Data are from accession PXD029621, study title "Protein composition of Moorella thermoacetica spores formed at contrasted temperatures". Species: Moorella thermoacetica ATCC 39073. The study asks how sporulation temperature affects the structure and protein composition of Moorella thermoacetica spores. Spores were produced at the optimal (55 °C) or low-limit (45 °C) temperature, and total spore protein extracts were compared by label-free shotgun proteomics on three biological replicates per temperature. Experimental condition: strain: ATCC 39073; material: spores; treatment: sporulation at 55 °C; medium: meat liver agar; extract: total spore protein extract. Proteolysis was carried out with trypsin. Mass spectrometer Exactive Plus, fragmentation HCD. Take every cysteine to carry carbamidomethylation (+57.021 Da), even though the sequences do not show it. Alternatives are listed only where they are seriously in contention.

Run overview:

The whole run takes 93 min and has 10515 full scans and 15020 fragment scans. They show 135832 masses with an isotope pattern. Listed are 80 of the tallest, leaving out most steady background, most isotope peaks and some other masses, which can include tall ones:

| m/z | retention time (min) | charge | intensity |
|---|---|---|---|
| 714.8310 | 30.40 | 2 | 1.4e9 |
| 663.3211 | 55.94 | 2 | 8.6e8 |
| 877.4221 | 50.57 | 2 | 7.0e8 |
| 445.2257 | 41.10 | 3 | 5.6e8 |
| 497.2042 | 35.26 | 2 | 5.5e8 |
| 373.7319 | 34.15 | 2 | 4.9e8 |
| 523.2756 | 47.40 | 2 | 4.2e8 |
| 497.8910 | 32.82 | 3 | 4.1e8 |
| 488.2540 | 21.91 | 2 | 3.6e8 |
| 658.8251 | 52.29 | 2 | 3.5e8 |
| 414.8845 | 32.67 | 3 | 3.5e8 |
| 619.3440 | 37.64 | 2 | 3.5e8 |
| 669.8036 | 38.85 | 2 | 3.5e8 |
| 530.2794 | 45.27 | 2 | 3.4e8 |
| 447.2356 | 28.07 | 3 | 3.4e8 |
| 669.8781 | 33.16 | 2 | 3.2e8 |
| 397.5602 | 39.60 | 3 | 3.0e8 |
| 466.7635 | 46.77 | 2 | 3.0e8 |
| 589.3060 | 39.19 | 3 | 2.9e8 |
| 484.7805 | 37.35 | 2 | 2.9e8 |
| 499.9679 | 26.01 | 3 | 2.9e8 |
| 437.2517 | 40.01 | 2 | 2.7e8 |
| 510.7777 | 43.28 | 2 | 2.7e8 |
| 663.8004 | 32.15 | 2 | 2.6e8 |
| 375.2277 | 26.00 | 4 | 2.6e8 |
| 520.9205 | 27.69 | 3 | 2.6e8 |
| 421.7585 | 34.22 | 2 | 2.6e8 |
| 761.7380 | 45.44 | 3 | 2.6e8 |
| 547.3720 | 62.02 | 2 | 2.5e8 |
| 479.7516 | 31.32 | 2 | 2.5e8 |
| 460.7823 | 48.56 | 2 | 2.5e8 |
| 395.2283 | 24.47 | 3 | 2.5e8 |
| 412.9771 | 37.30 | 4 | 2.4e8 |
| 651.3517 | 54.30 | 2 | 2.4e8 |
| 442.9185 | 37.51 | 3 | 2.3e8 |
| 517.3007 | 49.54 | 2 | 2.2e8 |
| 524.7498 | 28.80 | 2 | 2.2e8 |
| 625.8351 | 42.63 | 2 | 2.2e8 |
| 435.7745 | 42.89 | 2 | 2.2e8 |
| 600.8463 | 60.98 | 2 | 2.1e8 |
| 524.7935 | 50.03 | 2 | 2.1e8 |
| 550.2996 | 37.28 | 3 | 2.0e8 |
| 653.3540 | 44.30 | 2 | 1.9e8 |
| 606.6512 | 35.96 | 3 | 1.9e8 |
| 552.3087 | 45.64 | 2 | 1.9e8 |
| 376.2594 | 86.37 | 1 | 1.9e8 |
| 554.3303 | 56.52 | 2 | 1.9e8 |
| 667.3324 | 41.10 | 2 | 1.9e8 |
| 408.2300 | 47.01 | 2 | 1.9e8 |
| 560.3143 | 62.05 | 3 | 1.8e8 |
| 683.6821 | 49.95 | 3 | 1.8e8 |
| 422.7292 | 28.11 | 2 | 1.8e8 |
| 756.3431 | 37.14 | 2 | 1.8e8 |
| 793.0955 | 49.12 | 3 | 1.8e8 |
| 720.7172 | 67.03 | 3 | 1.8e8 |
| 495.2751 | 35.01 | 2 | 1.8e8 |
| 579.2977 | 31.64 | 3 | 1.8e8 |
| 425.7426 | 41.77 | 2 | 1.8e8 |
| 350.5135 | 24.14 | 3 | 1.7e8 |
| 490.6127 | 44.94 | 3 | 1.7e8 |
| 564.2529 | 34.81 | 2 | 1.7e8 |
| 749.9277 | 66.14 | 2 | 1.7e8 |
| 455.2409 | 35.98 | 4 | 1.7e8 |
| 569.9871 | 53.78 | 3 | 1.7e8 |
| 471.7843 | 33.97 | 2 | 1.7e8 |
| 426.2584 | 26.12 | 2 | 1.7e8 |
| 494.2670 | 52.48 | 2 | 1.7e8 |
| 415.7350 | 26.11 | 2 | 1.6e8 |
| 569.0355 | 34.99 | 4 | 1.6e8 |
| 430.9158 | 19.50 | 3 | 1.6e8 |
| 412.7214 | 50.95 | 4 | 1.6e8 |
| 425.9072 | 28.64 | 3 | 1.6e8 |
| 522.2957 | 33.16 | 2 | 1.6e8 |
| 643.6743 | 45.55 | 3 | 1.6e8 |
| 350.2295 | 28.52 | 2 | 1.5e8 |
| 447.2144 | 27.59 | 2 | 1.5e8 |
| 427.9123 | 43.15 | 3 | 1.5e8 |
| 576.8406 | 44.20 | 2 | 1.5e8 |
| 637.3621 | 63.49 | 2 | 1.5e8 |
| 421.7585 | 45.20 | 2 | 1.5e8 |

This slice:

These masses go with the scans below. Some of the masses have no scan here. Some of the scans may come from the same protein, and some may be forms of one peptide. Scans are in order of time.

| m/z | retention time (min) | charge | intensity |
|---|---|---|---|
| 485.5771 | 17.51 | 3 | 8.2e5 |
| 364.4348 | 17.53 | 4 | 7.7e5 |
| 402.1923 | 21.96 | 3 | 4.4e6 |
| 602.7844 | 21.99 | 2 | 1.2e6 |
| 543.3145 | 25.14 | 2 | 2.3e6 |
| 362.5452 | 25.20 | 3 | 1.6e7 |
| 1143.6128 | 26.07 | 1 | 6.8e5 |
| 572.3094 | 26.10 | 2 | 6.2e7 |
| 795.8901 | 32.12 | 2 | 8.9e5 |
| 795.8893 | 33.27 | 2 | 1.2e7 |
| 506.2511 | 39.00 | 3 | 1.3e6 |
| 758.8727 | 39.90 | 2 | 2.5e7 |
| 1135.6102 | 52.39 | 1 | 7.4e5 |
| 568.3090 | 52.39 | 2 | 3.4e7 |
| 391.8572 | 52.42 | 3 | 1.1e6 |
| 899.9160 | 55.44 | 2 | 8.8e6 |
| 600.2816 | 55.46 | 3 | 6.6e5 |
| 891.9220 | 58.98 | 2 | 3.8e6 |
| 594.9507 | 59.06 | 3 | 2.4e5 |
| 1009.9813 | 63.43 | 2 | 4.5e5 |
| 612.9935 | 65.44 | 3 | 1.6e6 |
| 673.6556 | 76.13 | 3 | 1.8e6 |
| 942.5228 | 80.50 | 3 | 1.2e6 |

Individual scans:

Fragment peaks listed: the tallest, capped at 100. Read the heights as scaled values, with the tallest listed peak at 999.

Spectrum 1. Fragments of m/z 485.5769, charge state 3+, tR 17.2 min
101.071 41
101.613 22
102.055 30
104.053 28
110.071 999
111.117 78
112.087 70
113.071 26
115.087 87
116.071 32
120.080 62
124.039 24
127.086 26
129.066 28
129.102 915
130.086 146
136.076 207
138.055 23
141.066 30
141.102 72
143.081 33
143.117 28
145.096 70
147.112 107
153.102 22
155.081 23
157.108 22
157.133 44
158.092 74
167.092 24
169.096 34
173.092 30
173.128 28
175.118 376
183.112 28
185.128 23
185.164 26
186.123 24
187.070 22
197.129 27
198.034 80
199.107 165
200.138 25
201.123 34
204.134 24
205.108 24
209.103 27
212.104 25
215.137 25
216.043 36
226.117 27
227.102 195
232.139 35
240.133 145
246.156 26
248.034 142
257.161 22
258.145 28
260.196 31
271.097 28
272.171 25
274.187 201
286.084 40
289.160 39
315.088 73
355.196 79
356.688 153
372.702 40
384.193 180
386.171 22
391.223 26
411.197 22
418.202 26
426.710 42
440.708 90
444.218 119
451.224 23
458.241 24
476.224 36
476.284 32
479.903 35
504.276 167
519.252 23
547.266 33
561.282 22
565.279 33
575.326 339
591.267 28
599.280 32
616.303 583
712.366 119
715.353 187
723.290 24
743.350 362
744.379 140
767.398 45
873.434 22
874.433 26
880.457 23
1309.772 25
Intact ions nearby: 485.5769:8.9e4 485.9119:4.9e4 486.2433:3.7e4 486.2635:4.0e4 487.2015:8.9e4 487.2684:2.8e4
Possible identities: {"SRAEMPAHATEVR": 0.99}
Source protein: NADP(+)-dependent formate dehydrogenase subunit beta (fdhB, P77907)
Matched peaks:
y(1): 175.12
y(2): 274.19
y(4): 504.28
y(6): 712.37
y(6)++: 356.69
y(8): 880.46
b(3)++: 158.09
b(4): 444.22
b(7): 743.35
b(8)++: 440.71
b(9)++: 476.22
b(11)++: 591.27
y(1)-H2O: 157.11
y(2)-NH3: 257.16
a(7): 715.35
parent-NH3+++: 479.90
imm(E): 102.06
imm(M): 104.05
imm(H): 110.07
imm(R-NH3): 112.09

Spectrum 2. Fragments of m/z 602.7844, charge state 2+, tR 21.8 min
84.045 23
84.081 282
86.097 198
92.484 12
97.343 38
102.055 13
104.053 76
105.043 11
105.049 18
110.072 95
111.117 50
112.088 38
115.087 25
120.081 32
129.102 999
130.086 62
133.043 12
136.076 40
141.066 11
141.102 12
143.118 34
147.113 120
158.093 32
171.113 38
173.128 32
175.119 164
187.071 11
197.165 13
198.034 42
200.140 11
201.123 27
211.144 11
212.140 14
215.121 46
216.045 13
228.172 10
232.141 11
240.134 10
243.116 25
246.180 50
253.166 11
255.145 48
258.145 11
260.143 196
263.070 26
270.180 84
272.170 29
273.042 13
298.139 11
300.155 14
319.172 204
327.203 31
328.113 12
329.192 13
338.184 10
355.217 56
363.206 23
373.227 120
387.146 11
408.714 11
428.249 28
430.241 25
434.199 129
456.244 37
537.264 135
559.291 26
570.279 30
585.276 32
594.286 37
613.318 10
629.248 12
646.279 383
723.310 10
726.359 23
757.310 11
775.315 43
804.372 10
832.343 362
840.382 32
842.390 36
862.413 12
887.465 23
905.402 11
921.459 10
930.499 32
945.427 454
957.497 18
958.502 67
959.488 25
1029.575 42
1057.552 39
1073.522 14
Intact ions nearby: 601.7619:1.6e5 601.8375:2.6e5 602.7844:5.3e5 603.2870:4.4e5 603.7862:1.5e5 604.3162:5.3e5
Possible identities: {"MKLGEPDDSGR": 0.99}
Source protein: NADP(+)-dependent formate dehydrogenase subunit beta (fdhB, P77907)
Matched peaks:
y(1): 175.12
y(2): 232.14
y(3): 319.17
y(4): 434.20
y(6): 646.28
y(7): 775.32
y(8): 832.34
y(9): 945.43
y(10): 1073.52
y(10)++: 537.26
b(2): 260.14
b(3): 373.23
b(5): 559.29
y(1)-NH3: 158.09
y(6)-NH3: 629.25
y(7)-H2O: 757.31
b(2)-NH3: 243.12
b(3)-H2O: 355.22
internal-LG-CO: 143.12
internal-LG: 171.11
internal-GE: 187.07
internal-LGE: 300.16
internal-PDD: 328.11
internal-KLGE: 428.25
imm(E-H2O): 84.05
imm(K-NH3): 84.08
imm(L/I): 86.10
imm(E): 102.06
imm(M): 104.05
imm(R-NH3): 112.09

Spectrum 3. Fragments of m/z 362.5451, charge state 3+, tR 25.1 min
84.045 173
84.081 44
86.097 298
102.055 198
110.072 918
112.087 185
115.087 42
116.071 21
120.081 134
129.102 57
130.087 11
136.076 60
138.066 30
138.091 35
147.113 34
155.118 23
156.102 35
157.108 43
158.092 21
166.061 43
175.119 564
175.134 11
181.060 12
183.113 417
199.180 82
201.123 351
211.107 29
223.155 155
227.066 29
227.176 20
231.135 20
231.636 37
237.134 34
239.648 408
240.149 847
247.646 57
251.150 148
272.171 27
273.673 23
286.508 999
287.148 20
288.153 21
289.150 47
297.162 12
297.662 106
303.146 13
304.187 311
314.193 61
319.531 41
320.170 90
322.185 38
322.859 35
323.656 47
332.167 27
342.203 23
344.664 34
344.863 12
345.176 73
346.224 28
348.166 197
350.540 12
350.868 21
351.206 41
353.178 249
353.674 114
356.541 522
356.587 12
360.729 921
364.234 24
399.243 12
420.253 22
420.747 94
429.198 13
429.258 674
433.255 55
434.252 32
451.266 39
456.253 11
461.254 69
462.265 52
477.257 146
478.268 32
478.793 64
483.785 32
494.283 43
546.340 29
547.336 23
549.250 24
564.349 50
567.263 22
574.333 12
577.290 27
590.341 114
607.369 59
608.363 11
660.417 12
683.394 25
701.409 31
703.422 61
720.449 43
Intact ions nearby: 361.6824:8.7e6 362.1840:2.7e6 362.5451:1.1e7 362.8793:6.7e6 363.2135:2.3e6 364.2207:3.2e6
Possible identities: {"EVHLIYRR": 0.99}
Source protein: NADP(+)-dependent formate dehydrogenase subunit beta (fdhB, P77907)
Matched peaks:
y(1): 175.12
y(3): 494.28
y(3)++: 247.65
y(4): 607.37
y(4)++: 304.19
y(5): 720.45
y(5)++: 360.73
y(6)++: 429.26
y(6)+++: 286.51
y(7)++: 478.79
y(7)+++: 319.53
y(1)-H2O: 157.11
y(1)-NH3: 158.09
y(2)-NH3: 314.19
y(3)-NH3: 477.26
y(4)-NH3: 590.34
y(5)-NH3: 703.42
y(6)-NH3++: 420.75
b(2)-H2O: 211.11
b(3)-H2O: 348.17
b(4)-H2O: 461.25
b(5)-H2O: 574.33
a(1): 102.06
a(2): 201.12
parent-H2O+++: 356.54
internal-LI-CO: 199.18
internal-HL-CO: 223.16
internal-LI: 227.18
internal-VH: 237.13
internal-HL: 251.15
internal-YR: 320.17
internal-HLI: 364.23
internal-IYR: 433.26
internal-LIYR: 546.34
imm(E-H2O): 84.05
imm(L/I): 86.10
imm(H): 110.07
imm(R-NH3): 112.09
imm(Y): 136.08

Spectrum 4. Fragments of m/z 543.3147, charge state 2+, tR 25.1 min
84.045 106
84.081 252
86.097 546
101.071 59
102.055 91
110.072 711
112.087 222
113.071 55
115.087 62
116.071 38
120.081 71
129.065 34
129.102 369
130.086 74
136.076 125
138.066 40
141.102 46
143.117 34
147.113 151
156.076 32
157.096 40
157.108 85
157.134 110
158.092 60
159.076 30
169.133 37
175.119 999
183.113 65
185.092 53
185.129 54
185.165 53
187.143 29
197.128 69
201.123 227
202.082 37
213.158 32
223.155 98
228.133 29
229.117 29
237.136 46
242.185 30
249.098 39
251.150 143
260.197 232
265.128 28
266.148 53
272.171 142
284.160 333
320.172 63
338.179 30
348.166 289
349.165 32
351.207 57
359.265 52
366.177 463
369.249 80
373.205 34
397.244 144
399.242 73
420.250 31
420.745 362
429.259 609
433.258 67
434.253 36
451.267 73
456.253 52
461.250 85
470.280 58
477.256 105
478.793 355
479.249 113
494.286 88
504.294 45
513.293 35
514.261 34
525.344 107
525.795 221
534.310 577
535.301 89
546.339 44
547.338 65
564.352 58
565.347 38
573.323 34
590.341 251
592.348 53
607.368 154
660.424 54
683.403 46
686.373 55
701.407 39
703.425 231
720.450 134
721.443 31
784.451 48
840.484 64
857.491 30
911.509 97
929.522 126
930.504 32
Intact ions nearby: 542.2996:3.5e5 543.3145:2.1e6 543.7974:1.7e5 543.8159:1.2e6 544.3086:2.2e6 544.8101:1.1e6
Same neutral mass as scan 3, at another charge and at about the same time. Recurring here: scan 3's y(1), y(3), y(4), y(5), y(6)++ and y(7)++.
Possible identities: {"EVHLIYRR": 0.99}
Source protein: NADP(+)-dependent formate dehydrogenase subunit beta (fdhB, P77907)
Matched peaks:
y(1): 175.12
y(3): 494.29
y(4): 607.37
y(5): 720.45
y(6)++: 429.26
y(7)++: 478.79
b(2): 229.12
b(3): 366.18
b(5): 592.35
b(7): 911.51
b(7)++: 456.25
y(1)-H2O: 157.11
y(1)-NH3: 158.09
y(3)-NH3: 477.26
y(4)-NH3: 590.34
y(5)-NH3: 703.43
y(6)-NH3: 840.48
y(6)-NH3++: 420.75
y(7)-NH3++: 470.28
b(3)-H2O: 348.17
b(4)-H2O: 461.25
a(1): 102.06
a(2): 201.12
a(3): 338.18
a(5): 564.35
parent-H2O++: 534.31
internal-HL-CO: 223.16
internal-VH: 237.14
internal-HL: 251.15
internal-YR: 320.17
internal-IYR: 433.26
internal-LIYR: 546.34
imm(E-H2O): 84.05
imm(L/I): 86.10
imm(H): 110.07
imm(R-NH3): 112.09
imm(Y): 136.08

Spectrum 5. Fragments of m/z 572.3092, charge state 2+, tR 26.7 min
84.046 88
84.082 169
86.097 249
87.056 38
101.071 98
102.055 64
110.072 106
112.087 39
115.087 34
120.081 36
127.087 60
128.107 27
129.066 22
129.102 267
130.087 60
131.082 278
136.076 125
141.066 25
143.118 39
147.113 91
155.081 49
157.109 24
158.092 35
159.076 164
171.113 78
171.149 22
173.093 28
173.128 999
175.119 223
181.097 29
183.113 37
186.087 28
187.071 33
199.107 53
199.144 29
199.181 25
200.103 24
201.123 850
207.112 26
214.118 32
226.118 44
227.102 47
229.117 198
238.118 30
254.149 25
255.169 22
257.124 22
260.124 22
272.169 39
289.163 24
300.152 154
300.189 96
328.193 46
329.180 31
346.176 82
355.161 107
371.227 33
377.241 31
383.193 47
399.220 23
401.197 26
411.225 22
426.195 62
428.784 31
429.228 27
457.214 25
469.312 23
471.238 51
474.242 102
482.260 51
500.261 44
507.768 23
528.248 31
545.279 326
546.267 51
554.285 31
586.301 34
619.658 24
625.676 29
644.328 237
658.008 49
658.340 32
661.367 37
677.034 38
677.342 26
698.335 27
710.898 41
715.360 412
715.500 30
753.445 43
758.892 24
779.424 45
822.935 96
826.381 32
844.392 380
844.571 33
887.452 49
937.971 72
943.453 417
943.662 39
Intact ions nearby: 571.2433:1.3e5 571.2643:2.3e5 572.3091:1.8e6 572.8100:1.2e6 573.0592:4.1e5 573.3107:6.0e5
Possible identities: {"TVVEAVAQGNR": 0.99}
Source protein: NADP(+)-dependent formate dehydrogenase subunit beta (fdhB, P77907)
Matched peaks:
y(1): 175.12
y(2): 289.16
y(4): 474.24
y(5): 545.28
b(2): 201.12
b(3): 300.19
y(1)-H2O: 157.11
y(1)-NH3: 158.09
y(4)-NH3: 457.21
y(5)-NH3: 528.25
b(2)-H2O: 183.11
b(4)-H2O: 411.23
b(5)-H2O: 482.26
a(2): 173.13
internal-AQG: 257.12
internal-VVEA: 399.22
imm(N): 87.06
imm(Q): 101.07
imm(E): 102.06
imm(R-NH3): 112.09

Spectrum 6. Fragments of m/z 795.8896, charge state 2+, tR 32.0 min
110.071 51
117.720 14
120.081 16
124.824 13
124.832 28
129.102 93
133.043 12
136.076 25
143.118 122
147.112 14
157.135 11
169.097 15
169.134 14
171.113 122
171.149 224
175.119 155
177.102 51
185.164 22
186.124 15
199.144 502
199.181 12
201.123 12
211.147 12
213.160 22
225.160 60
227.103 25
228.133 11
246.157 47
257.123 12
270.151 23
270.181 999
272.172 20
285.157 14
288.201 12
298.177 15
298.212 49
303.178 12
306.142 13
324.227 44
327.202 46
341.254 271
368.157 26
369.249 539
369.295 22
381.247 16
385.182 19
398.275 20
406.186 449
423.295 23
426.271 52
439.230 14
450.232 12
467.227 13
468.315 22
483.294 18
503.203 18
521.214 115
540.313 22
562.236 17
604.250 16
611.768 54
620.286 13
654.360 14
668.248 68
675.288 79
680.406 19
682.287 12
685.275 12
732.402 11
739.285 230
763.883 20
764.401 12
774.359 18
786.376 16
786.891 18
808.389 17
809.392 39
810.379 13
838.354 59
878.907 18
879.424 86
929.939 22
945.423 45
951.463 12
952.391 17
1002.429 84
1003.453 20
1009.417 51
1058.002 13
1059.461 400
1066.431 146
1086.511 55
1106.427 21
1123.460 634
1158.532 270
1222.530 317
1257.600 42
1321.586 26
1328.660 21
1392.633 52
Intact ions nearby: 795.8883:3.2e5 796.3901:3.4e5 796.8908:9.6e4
Possible identities: {"VVAVVGGGNVAM[+15.9949]DCAR": 0.99}
Source protein: NADP(+)-dependent formate dehydrogenase subunit beta (fdhB, P77907)
Matched peaks:
y(1): 175.12
y(2): 246.16
y(3): 406.19
y(4): 521.21
y(5): 668.25
y(6): 739.29
y(7): 838.35
y(8): 952.39
y(9): 1009.42
y(10): 1066.43
y(11): 1123.46
y(11)++: 562.24
y(12): 1222.53
y(12)++: 611.77
y(13): 1321.59
y(14): 1392.63
b(2): 199.14
b(3): 270.18
b(4): 369.25
b(5): 468.32
y(4)-H2O: 503.20
y(5)-CH4SO: 604.25
y(6)-CH4SO: 675.29
y(7)-CH4SO: 774.36
y(9)-CH4SO: 945.42
y(11)-CH4SO: 1059.46
y(11)-NH3: 1106.43
y(12)-CH4SO: 1158.53
y(13)-CH4SO: 1257.60
a(2): 171.15
a(4): 341.25
parent-H2O++: 786.89
internal-VA-CO: 143.12
internal-VA: 171.11
internal-NVA: 285.16
internal-AVVG: 327.20
imm(C(cam)): 133.04

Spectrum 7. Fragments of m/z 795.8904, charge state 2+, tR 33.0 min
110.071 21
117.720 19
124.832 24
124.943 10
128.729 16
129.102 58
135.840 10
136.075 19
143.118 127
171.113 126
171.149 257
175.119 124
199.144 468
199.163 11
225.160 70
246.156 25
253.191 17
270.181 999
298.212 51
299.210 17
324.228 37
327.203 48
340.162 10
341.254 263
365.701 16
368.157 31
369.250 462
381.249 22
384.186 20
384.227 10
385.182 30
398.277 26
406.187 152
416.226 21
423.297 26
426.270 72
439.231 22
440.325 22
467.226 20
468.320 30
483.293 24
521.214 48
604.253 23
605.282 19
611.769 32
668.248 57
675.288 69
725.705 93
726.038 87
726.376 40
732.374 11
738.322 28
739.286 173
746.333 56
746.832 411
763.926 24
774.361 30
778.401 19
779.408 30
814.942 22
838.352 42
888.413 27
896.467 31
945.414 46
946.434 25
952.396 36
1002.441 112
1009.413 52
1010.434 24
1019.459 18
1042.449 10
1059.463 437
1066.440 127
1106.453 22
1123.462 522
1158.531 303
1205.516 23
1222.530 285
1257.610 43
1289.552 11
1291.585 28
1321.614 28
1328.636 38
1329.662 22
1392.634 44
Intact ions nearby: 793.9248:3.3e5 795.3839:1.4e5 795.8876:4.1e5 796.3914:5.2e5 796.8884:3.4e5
Same precursor as scan 6. Shared peaks include that scan's y(7), y(8), y(9), y(10), y(11), y(12), y(12)++ and y(14).
Possible identities: {"VVAVVGGGNVAM[+15.9949]DCAR": 0.99}
Source protein: NADP(+)-dependent formate dehydrogenase subunit beta (fdhB, P77907)
Matched peaks:
y(1): 175.12
y(2): 246.16
y(3): 406.19
y(4): 521.21
y(5): 668.25
y(6): 739.29
y(7): 838.35
y(8): 952.40
y(9): 1009.41
y(10): 1066.44
y(11): 1123.46
y(12): 1222.53
y(12)++: 611.77
y(14): 1392.63
b(2): 199.14
b(3): 270.18
b(4): 369.25
b(5): 468.32
y(5)-CH4SO: 604.25
y(6)-CH4SO: 675.29
y(7)-CH4SO: 774.36
y(9)-CH4SO: 945.41
y(10)-CH4SO: 1002.44
y(11)-CH4SO: 1059.46
y(12)-CH4SO: 1158.53
y(14)-CH4SO: 1328.64
a(2): 171.15
a(4): 341.25
a(5): 440.33
internal-VA-CO: 143.12
internal-VA: 171.11
internal-AVVG: 327.20

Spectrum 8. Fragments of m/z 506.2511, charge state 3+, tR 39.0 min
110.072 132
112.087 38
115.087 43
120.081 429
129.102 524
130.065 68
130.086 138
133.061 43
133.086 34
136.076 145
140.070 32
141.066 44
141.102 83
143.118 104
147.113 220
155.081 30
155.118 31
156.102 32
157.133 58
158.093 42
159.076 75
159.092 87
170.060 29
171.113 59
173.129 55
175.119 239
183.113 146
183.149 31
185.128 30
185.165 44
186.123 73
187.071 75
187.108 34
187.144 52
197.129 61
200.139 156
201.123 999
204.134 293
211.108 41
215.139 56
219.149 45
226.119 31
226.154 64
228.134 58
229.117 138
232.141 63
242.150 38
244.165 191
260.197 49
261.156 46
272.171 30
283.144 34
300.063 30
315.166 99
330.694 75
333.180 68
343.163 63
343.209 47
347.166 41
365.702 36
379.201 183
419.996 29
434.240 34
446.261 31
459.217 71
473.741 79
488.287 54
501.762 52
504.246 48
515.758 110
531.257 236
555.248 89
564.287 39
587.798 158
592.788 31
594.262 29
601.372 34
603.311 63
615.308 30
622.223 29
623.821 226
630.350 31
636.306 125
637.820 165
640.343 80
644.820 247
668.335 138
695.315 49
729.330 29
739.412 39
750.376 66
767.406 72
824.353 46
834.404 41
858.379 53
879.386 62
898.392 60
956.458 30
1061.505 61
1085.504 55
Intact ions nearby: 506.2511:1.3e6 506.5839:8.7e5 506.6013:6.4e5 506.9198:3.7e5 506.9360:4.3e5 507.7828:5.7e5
Possible identities: {"DLNLDRCPSLEGK": 0.99}
Source protein: NADP(+)-dependent formate dehydrogenase subunit beta (fdhB, P77907)
Matched peaks:
y(1): 147.11
y(2): 204.13
y(3): 333.18
y(4): 446.26
y(6): 630.35
y(8)++: 473.74
y(9): 1061.51
y(9)++: 531.26
y(10)++: 587.80
y(11)++: 644.82
b(2): 229.12
b(3): 343.16
b(10)++: 592.79
y(1)-H2O: 129.10
y(1)-NH3: 130.09
y(2)-H2O: 186.12
y(2)-NH3: 187.11
y(11)-NH3++: 636.31
b(2)-H2O: 211.11
a(2): 201.12
a(3): 315.17
imm(R-NH3): 112.09

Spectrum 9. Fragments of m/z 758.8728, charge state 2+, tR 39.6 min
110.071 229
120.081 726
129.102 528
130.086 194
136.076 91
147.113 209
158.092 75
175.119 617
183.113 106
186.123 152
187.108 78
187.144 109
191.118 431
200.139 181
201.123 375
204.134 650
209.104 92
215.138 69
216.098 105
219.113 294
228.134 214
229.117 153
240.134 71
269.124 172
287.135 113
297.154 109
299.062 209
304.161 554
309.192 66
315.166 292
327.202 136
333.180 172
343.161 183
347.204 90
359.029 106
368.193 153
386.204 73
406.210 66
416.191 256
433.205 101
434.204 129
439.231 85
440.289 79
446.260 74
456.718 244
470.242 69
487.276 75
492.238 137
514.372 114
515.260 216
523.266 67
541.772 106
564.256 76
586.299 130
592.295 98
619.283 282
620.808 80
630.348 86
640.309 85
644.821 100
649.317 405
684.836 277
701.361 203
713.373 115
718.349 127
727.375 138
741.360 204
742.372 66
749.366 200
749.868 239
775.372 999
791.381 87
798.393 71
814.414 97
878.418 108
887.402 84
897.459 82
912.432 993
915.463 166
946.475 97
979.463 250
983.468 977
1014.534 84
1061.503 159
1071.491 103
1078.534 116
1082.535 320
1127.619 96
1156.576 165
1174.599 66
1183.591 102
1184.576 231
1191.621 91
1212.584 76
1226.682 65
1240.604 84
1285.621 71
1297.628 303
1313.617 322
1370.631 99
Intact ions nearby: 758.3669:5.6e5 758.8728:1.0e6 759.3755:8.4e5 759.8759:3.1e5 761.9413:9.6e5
The same neutral mass as scan 8, at another charge. Recurring here: that scan's b(3), y(1), y(2), y(3), y(4), y(6), y(9) and y(11)++.
Possible identities: {"DLNLDRCPSLEGK": 0.99}
Source protein: NADP(+)-dependent formate dehydrogenase subunit beta (fdhB, P77907)
Matched peaks:
y(1): 147.11
y(2): 204.13
y(3): 333.18
y(4): 446.26
y(6): 630.35
y(8): 946.48
y(9): 1061.50
y(10): 1174.60
y(11)++: 644.82
y(12)++: 701.36
b(2): 229.12
b(3): 343.16
b(6): 727.38
b(7): 887.40
b(9): 1071.49
b(10): 1184.58
b(11): 1313.62
b(12): 1370.63
y(1)-H2O: 129.10
y(1)-NH3: 130.09
y(2)-H2O: 186.12
y(2)-NH3: 187.11
y(10)-H2O: 1156.58
a(2): 201.12
a(3): 315.17
a(11): 1285.62
parent-H2O++: 749.87
Another precursor seems to contribute: FAGGTVAHGVWEER (2+), giving y(1) 175.12, b(2) 219.11, y(2) 304.16, y(3) 433.21, b(5) 434.20, y(4) 619.28, y(5) 718.35, y(6) 775.37, b(9) 798.39, b(10) 897.46, y(7) 912.43, y(8) 983.47, y(9) 1082.54, y(10) 1183.59, b(12) 1212.58, y(11) 1240.60, y(12) 1297.63

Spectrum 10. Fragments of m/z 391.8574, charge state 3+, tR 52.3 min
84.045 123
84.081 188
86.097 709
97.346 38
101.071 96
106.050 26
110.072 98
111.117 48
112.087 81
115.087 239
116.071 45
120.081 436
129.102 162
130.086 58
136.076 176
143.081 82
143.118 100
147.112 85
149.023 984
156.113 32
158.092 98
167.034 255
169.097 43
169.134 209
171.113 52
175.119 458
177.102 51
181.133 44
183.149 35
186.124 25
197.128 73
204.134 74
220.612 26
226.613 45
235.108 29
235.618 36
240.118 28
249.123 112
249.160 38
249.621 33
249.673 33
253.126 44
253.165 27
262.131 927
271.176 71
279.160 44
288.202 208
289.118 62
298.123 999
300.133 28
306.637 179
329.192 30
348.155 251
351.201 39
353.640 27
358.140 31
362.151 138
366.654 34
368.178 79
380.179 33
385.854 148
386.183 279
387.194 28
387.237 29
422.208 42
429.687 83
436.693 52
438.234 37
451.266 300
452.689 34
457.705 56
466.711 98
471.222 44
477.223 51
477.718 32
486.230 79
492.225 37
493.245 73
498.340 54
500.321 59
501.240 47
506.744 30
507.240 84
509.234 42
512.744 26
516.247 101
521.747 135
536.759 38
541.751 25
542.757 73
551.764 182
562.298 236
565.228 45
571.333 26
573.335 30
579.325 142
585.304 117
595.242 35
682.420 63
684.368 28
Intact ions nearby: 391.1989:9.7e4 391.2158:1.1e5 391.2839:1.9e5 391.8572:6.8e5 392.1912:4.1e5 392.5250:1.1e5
Possible identities: {"AAVSIDQYLR, carrying a calcium ion in place of two protons (+37.947 Da) at an undetermined site": 0.90}
Source protein: NADP(+)-dependent formate dehydrogenase subunit beta (fdhB, P77907)
Matched peaks:
y(1): 175.12
y(2): 288.20
y(3): 451.27
y(4): 579.33
y(5)++: 366.65
y(7)++: 466.71
y(8)++: 516.25
y(9)++: 551.76
y(9)+++: 368.18
b(2): 143.08
b(6): 595.24
y(1)-NH3: 158.09
y(2)-NH3: 271.18
y(4)-NH3: 562.30
y(5)-NH3++: 358.14
y(7)-H2O++: 457.71
y(8)-H2O++: 507.24
y(9)-H2O++: 542.76
a(2): 115.09
parent-H2O+++: 385.85
parent-NH3+++: 386.18
imm(Q-NH3): 84.05
imm(L/I): 86.10
imm(Q): 101.07
imm(R-NH3): 112.09
imm(Y): 136.08

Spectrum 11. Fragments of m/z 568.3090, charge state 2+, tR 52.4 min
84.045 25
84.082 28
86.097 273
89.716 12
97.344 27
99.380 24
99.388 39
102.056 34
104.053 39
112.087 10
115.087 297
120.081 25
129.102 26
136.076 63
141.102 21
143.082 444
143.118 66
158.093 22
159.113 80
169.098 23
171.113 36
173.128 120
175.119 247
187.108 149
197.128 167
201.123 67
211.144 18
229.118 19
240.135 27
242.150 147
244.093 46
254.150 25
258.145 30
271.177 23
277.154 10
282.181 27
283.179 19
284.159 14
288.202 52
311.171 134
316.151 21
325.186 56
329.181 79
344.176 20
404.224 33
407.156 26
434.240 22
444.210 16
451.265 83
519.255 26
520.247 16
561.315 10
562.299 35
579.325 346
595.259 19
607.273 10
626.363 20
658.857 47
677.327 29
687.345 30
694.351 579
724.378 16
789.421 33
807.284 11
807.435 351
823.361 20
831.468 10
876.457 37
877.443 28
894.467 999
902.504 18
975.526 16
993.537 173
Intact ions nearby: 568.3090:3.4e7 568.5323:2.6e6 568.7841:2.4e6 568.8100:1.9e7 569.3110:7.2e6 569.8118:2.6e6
Relative to scan 10, this peptide measures about 37.95 Da lighter. Recurring here: scan 10's b(2), y(1), y(2), y(3) and y(4).
Possible identities: {"AAVSIDQYLR": 0.99}
Source protein: NADP(+)-dependent formate dehydrogenase subunit beta (fdhB, P77907)
Matched peaks:
y(1): 175.12
y(2): 288.20
y(3): 451.27
y(4): 579.33
y(5): 694.35
y(6): 807.44
y(6)++: 404.22
y(7): 894.47
y(8): 993.54
b(2): 143.08
b(3): 242.15
b(4): 329.18
y(1)-NH3: 158.09
y(2)-NH3: 271.18
y(3)-NH3: 434.24
y(4)-H2O: 561.32
y(4)-NH3: 562.30
y(5)-NH3: 677.33
y(6)-H2O: 789.42
y(7)-H2O: 876.46
y(7)-NH3: 877.44
y(8)-H2O: 975.53
b(4)-H2O: 311.17
a(2): 115.09
internal-AV-CO: 143.12
internal-VS-CO: 159.11
internal-VS-H2O: 169.10
internal-AV: 171.11
internal-SI-CO: 173.13
internal-VS: 187.11
internal-SI: 201.12
internal-ID: 229.12
internal-AVS-H2O: 240.14
internal-DQ: 244.09
internal-AVS: 258.15
internal-YL: 277.15
internal-SID: 316.15
internal-DQY: 407.16
internal-SIDQ: 444.21
imm(Q-NH3): 84.05
imm(L/I): 86.10
imm(R-NH3): 112.09
imm(Y): 136.08

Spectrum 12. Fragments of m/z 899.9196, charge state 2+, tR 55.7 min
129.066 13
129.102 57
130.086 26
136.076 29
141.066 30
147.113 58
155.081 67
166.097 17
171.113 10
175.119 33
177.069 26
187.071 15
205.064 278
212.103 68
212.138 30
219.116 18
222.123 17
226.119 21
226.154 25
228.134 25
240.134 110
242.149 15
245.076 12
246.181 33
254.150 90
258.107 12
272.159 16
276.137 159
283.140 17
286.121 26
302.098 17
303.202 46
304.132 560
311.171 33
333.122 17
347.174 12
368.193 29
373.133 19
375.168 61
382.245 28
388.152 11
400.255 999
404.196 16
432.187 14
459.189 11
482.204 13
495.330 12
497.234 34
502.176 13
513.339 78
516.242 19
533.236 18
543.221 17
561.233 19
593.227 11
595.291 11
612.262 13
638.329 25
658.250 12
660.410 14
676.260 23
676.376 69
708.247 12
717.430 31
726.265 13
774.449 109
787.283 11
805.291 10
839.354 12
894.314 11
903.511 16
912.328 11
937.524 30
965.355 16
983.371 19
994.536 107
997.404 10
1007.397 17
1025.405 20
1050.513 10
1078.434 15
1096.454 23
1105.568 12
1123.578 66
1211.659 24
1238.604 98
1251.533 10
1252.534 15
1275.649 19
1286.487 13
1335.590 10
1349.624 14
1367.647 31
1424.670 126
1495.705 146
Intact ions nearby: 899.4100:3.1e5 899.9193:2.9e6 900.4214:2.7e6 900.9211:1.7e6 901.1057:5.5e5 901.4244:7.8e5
Possible identities: {"M[+15.9949]GVAGEDEGYGGFIPGVK": 0.99}
Source protein: NADP(+)-dependent formate dehydrogenase subunit beta (fdhB, P77907)
Matched peaks:
y(1): 147.11
y(2): 246.18
y(3): 303.20
y(4): 400.26
y(5): 513.34
y(6): 660.41
y(7): 717.43
y(8): 774.45
y(10): 994.54
y(11): 1123.58
y(12): 1238.60
y(13): 1367.65
y(14): 1424.67
y(15): 1495.71
b(2): 205.06
b(3): 304.13
b(4): 375.17
b(5): 432.19
b(6): 561.23
b(7): 676.26
b(13): 1286.49
y(1)-H2O: 129.10
y(1)-NH3: 130.09
y(4)-H2O: 382.25
y(11)-H2O: 1105.57
y(13)-H2O: 1349.62
b(2)-CH4SO: 141.07
b(3)-CH4SO: 240.13
b(3)-H2O: 286.12
b(4)-CH4SO: 311.17
b(5)-CH4SO: 368.19
b(6)-CH4SO: 497.23
b(6)-H2O: 543.22
b(7)-CH4SO: 612.26
b(7)-H2O: 658.25
b(14)-CH4SO: 1335.59
a(2): 177.07
a(3): 276.14
a(4): 347.17
a(5): 404.20
a(6): 533.24
internal-AG: 129.07
internal-PG: 155.08
internal-VA: 171.11
internal-GE: 187.07
internal-GVA: 228.13
internal-ED: 245.08
internal-PGV: 254.15
internal-AGE: 258.11
internal-GED: 302.10
internal-AGED: 373.13
imm(Y): 136.08

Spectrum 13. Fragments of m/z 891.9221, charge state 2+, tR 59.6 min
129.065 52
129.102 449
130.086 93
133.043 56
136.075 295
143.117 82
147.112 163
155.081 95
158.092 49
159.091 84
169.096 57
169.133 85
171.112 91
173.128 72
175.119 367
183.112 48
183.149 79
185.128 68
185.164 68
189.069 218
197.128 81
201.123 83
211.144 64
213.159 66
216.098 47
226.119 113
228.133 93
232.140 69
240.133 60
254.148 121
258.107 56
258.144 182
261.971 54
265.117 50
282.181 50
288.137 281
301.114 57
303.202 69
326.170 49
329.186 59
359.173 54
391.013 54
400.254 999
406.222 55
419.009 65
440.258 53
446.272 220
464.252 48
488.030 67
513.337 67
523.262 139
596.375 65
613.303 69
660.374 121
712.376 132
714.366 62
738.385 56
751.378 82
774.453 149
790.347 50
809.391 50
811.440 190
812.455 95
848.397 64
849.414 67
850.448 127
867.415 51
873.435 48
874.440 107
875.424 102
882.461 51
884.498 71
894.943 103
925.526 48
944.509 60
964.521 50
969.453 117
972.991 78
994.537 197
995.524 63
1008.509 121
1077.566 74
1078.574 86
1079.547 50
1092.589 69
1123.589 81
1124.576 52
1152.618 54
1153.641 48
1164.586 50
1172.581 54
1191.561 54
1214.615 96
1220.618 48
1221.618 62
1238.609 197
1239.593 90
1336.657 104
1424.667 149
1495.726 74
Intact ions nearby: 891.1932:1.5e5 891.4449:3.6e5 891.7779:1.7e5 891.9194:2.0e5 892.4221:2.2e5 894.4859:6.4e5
Compared with scan 12, this peptide measures about 15.99 Da lighter. The peaks in common include that scan's y(4), y(5), y(8), y(10), y(11), y(12), y(14) and y(15). Moved by the same mass: scan 12's b(2) to 189.07, b(3) to 288.14, b(4) to 359.17.
Possible identities: {"MGVAGEDEGYGGFIPGVK": 0.99}
Source protein: NADP(+)-dependent formate dehydrogenase subunit beta (fdhB, P77907)
Matched peaks:
y(1): 147.11
y(3): 303.20
y(4): 400.25
y(5): 513.34
y(8): 774.45
y(10): 994.54
y(11): 1123.59
y(12): 1238.61
y(14): 1424.67
y(15): 1495.73
b(2): 189.07
b(3): 288.14
b(4): 359.17
y(1)-H2O: 129.10
y(1)-NH3: 130.09
internal-GVA: 228.13
internal-PGV: 254.15
internal-AGE: 258.11
imm(Y): 136.08

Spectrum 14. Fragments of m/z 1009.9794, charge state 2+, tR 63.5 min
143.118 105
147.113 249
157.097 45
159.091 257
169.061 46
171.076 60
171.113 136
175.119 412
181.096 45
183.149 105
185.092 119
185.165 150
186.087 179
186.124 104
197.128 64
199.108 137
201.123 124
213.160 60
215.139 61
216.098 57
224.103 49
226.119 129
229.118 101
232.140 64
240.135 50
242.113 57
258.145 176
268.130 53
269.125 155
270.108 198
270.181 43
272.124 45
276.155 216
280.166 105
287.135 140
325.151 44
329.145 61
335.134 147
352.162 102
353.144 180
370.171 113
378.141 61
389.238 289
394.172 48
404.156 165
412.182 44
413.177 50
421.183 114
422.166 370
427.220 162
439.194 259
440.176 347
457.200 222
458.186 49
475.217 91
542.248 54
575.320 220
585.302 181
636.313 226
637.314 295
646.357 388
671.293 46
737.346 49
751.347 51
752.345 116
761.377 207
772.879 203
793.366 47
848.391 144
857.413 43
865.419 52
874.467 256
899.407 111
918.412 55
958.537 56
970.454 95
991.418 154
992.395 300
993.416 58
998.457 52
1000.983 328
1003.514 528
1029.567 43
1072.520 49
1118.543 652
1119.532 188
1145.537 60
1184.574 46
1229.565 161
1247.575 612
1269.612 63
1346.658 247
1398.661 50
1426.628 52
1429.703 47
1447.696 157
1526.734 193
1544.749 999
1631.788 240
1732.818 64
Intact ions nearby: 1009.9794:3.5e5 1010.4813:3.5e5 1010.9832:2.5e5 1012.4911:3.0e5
Possible identities: {"QGTTSPTVEDELDAWLEK": 0.99}
Source protein: NADP(+)-dependent formate dehydrogenase subunit beta (fdhB, P77907)
Matched peaks:
y(1): 147.11
y(2): 276.16
y(3): 389.24
y(4): 575.32
y(5): 646.36
y(6): 761.38
y(7): 874.47
y(8): 1003.51
y(9): 1118.54
y(10): 1247.58
y(11): 1346.66
y(12): 1447.70
y(13): 1544.75
y(13)++: 772.88
y(14): 1631.79
y(15): 1732.82
b(2): 186.09
b(3): 287.14
b(5): 475.22
y(2)-H2O: 258.15
y(10)-H2O: 1229.57
y(12)-H2O: 1429.70
y(13)-H2O: 1526.73
b(2)-NH3: 169.06
b(3)-H2O: 269.13
b(3)-NH3: 270.11
b(4)-H2O: 370.17
b(5)-H2O: 457.20
b(5)-NH3: 458.19
b(10)-H2O: 998.46
b(14)-H2O: 1426.63
parent-H2O++: 1000.98
internal-SP-CO: 157.10
internal-PT-CO: 171.11
internal-PT-H2O: 181.10
internal-SP: 185.09
internal-PT: 199.11
internal-TV: 201.12
internal-VE: 229.12
internal-PTVE: 427.22
internal-PTVED: 542.25
internal-PTVEDE: 671.29
imm(W): 159.09

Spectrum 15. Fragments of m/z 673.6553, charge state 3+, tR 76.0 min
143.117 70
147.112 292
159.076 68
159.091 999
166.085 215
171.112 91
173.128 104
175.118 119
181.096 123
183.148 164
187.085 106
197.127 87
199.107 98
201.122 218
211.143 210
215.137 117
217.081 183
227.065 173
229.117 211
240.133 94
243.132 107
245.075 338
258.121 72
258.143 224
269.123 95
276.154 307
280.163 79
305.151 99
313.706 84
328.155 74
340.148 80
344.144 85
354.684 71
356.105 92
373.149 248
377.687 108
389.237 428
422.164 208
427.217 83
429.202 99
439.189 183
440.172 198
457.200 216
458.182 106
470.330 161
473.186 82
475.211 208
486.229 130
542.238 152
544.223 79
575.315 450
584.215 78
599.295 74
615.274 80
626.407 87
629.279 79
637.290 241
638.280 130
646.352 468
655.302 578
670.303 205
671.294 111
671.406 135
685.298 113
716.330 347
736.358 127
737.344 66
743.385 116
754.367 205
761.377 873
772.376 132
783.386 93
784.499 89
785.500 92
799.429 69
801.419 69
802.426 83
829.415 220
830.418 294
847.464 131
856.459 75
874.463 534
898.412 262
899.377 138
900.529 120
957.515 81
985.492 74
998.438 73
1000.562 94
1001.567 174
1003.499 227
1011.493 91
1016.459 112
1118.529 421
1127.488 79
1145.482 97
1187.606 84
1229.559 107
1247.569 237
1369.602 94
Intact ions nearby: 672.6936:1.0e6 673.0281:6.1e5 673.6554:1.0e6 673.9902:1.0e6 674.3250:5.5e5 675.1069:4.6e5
The same neutral mass as scan 14, at another charge, but 12 min later. Shared peaks include that scan's y(3), y(4), y(5), y(6), y(7), y(8), y(9) and y(10).
Possible identities: {"QGTTSPTVEDELDAWLEK": 0.99}
Source protein: NADP(+)-dependent formate dehydrogenase subunit beta (fdhB, P77907)
Matched peaks:
y(1): 147.11
y(2): 276.15
y(3): 389.24
y(4): 575.32
y(5): 646.35
y(6): 761.38
y(7): 874.46
y(8): 1003.50
y(9): 1118.53
y(10): 1247.57
b(5): 475.21
b(8): 772.38
b(11): 1145.48
y(2)-H2O: 258.14
y(8)-H2O: 985.49
y(10)-H2O: 1229.56
b(3)-H2O: 269.12
b(5)-H2O: 457.20
b(5)-NH3: 458.18
b(7)-H2O: 655.30
b(8)-H2O: 754.37
b(10)-H2O: 998.44
b(11)-H2O: 1127.49
internal-GT: 159.08
internal-PT-CO: 171.11
internal-TV-CO: 173.13
internal-PT-H2O: 181.10
internal-PT: 199.11
internal-TV: 201.12
internal-EL-CO: 215.14
internal-ED-CO: 217.08
internal-ED-H2O: 227.07
internal-VE: 229.12
internal-EL: 243.13
internal-ED: 245.08
internal-AW: 258.12
internal-VED: 344.14
internal-DAW: 373.15
internal-PTVE: 427.22
internal-VEDE: 473.19
internal-LDAW: 486.23
internal-PTVED: 542.24
imm(W): 159.09
Another precursor seems to contribute: ERPFGEIWTDLSNPLLK (3+), giving y(4) 470.33, y(6) 671.41, b(6) 716.33, b(7) 829.42, y(9) 1000.56

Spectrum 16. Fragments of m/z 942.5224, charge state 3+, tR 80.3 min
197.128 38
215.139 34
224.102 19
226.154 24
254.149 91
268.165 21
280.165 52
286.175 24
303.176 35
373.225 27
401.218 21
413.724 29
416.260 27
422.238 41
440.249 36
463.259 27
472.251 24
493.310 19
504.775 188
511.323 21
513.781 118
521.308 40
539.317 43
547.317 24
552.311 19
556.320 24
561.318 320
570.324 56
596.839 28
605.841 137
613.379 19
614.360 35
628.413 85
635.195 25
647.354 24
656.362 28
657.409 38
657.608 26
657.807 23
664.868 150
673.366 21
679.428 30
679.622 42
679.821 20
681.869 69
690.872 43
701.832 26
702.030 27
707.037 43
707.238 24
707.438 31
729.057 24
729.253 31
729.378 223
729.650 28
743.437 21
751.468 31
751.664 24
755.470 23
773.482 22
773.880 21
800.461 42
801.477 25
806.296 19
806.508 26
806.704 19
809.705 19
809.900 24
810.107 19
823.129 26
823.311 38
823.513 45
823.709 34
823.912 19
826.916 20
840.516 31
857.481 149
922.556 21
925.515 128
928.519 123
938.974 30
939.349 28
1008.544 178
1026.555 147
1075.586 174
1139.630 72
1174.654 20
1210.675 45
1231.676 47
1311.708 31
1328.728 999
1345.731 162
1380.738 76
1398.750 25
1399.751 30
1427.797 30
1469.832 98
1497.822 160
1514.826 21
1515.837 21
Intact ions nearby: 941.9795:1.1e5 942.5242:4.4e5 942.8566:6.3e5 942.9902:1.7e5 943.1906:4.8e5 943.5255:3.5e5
Possible identities: {"RGTISVDPVTLATSVPGVFAGGDIVLGAR": 0.99}
Source protein: NADP(+)-dependent formate dehydrogenase subunit beta (fdhB, P77907)
Matched peaks:
y(3): 303.18
y(4): 416.26
y(6): 628.41
y(7): 743.44
y(8): 800.46
y(9): 857.48
y(10): 928.52
y(11): 1075.59
y(12): 1174.65
y(13): 1231.68
y(14): 1328.73
y(14)++: 664.87
y(15): 1427.80
y(16): 1514.83
b(6): 614.36
b(8)++: 413.72
b(9): 925.52
b(9)++: 463.26
b(10): 1026.56
b(10)++: 513.78
b(11): 1139.63
b(11)++: 570.32
b(12): 1210.68
b(12)++: 605.84
b(13)++: 656.36
b(14): 1398.75
b(15): 1497.82
b(10)-H2O: 1008.54
b(10)-H2O++: 504.78
b(11)-H2O++: 561.32
b(12)-H2O++: 596.84
b(13)-H2O++: 647.35
b(14)-H2O: 1380.74
b(14)-H2O++: 690.87
a(15): 1469.83
internal-PV: 197.13
internal-TI: 215.14
internal-VPG: 254.15
internal-TLA-H2O: 268.17
internal-TLA: 286.18
internal-PGVF: 401.22
internal-PGVFA: 472.25
b(14) M+1: 1399.75
y(16) M+1: 1515.84

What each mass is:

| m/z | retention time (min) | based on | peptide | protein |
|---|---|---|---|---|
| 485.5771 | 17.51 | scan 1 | SRAEMPAHATEVR | fdhB |
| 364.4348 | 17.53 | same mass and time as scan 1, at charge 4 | SRAEMPAHATEVR | fdhB |
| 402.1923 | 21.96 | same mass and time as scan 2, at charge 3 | MKLGEPDDSGR | fdhB |
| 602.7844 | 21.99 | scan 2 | MKLGEPDDSGR | fdhB |
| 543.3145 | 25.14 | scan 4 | EVHLIYRR | fdhB |
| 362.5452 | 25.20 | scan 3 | EVHLIYRR | fdhB |
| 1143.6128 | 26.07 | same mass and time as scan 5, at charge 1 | TVVEAVAQGNR | fdhB |
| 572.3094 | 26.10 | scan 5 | TVVEAVAQGNR | fdhB |
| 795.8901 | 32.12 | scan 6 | VVAVVGGGNVAM[+15.9949]DCAR | fdhB |
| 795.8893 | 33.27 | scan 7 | VVAVVGGGNVAM[+15.9949]DCAR | fdhB |
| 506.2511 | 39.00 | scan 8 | DLNLDRCPSLEGK | fdhB |
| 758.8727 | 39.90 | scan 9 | DLNLDRCPSLEGK | fdhB |
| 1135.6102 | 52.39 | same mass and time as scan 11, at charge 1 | AAVSIDQYLR | fdhB |
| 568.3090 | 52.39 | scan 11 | AAVSIDQYLR | fdhB |
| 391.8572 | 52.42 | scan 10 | AAVSIDQYLR with a calcium ion in place of two protons (+37.947 Da); the site is not settled | fdhB |
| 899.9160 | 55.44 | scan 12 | M[+15.9949]GVAGEDEGYGGFIPGVK | fdhB |
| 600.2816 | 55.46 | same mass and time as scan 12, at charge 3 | M[+15.9949]GVAGEDEGYGGFIPGVK | fdhB |
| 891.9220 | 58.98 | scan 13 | MGVAGEDEGYGGFIPGVK | fdhB |
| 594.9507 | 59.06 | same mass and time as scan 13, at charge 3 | MGVAGEDEGYGGFIPGVK | fdhB |
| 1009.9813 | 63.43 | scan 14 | QGTTSPTVEDELDAWLEK | fdhB |
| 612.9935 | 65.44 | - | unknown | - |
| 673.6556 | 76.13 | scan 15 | QGTTSPTVEDELDAWLEK | fdhB |
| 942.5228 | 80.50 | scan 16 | RGTISVDPVTLATSVPGVFAGGDIVLGAR | fdhB |

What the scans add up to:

- Scans 1, 2, 3, 4, 5, 6, 7, 8, 9, 10, 11, 12, 13, 14, 15 and 16: 10 peptides of NADP(+)-dependent formate dehydrogenase subunit beta (fdhB, P77907). These scans cover residues 408-425, 429-457, 466-486, 519-529 and 569-636 of its 707 residues.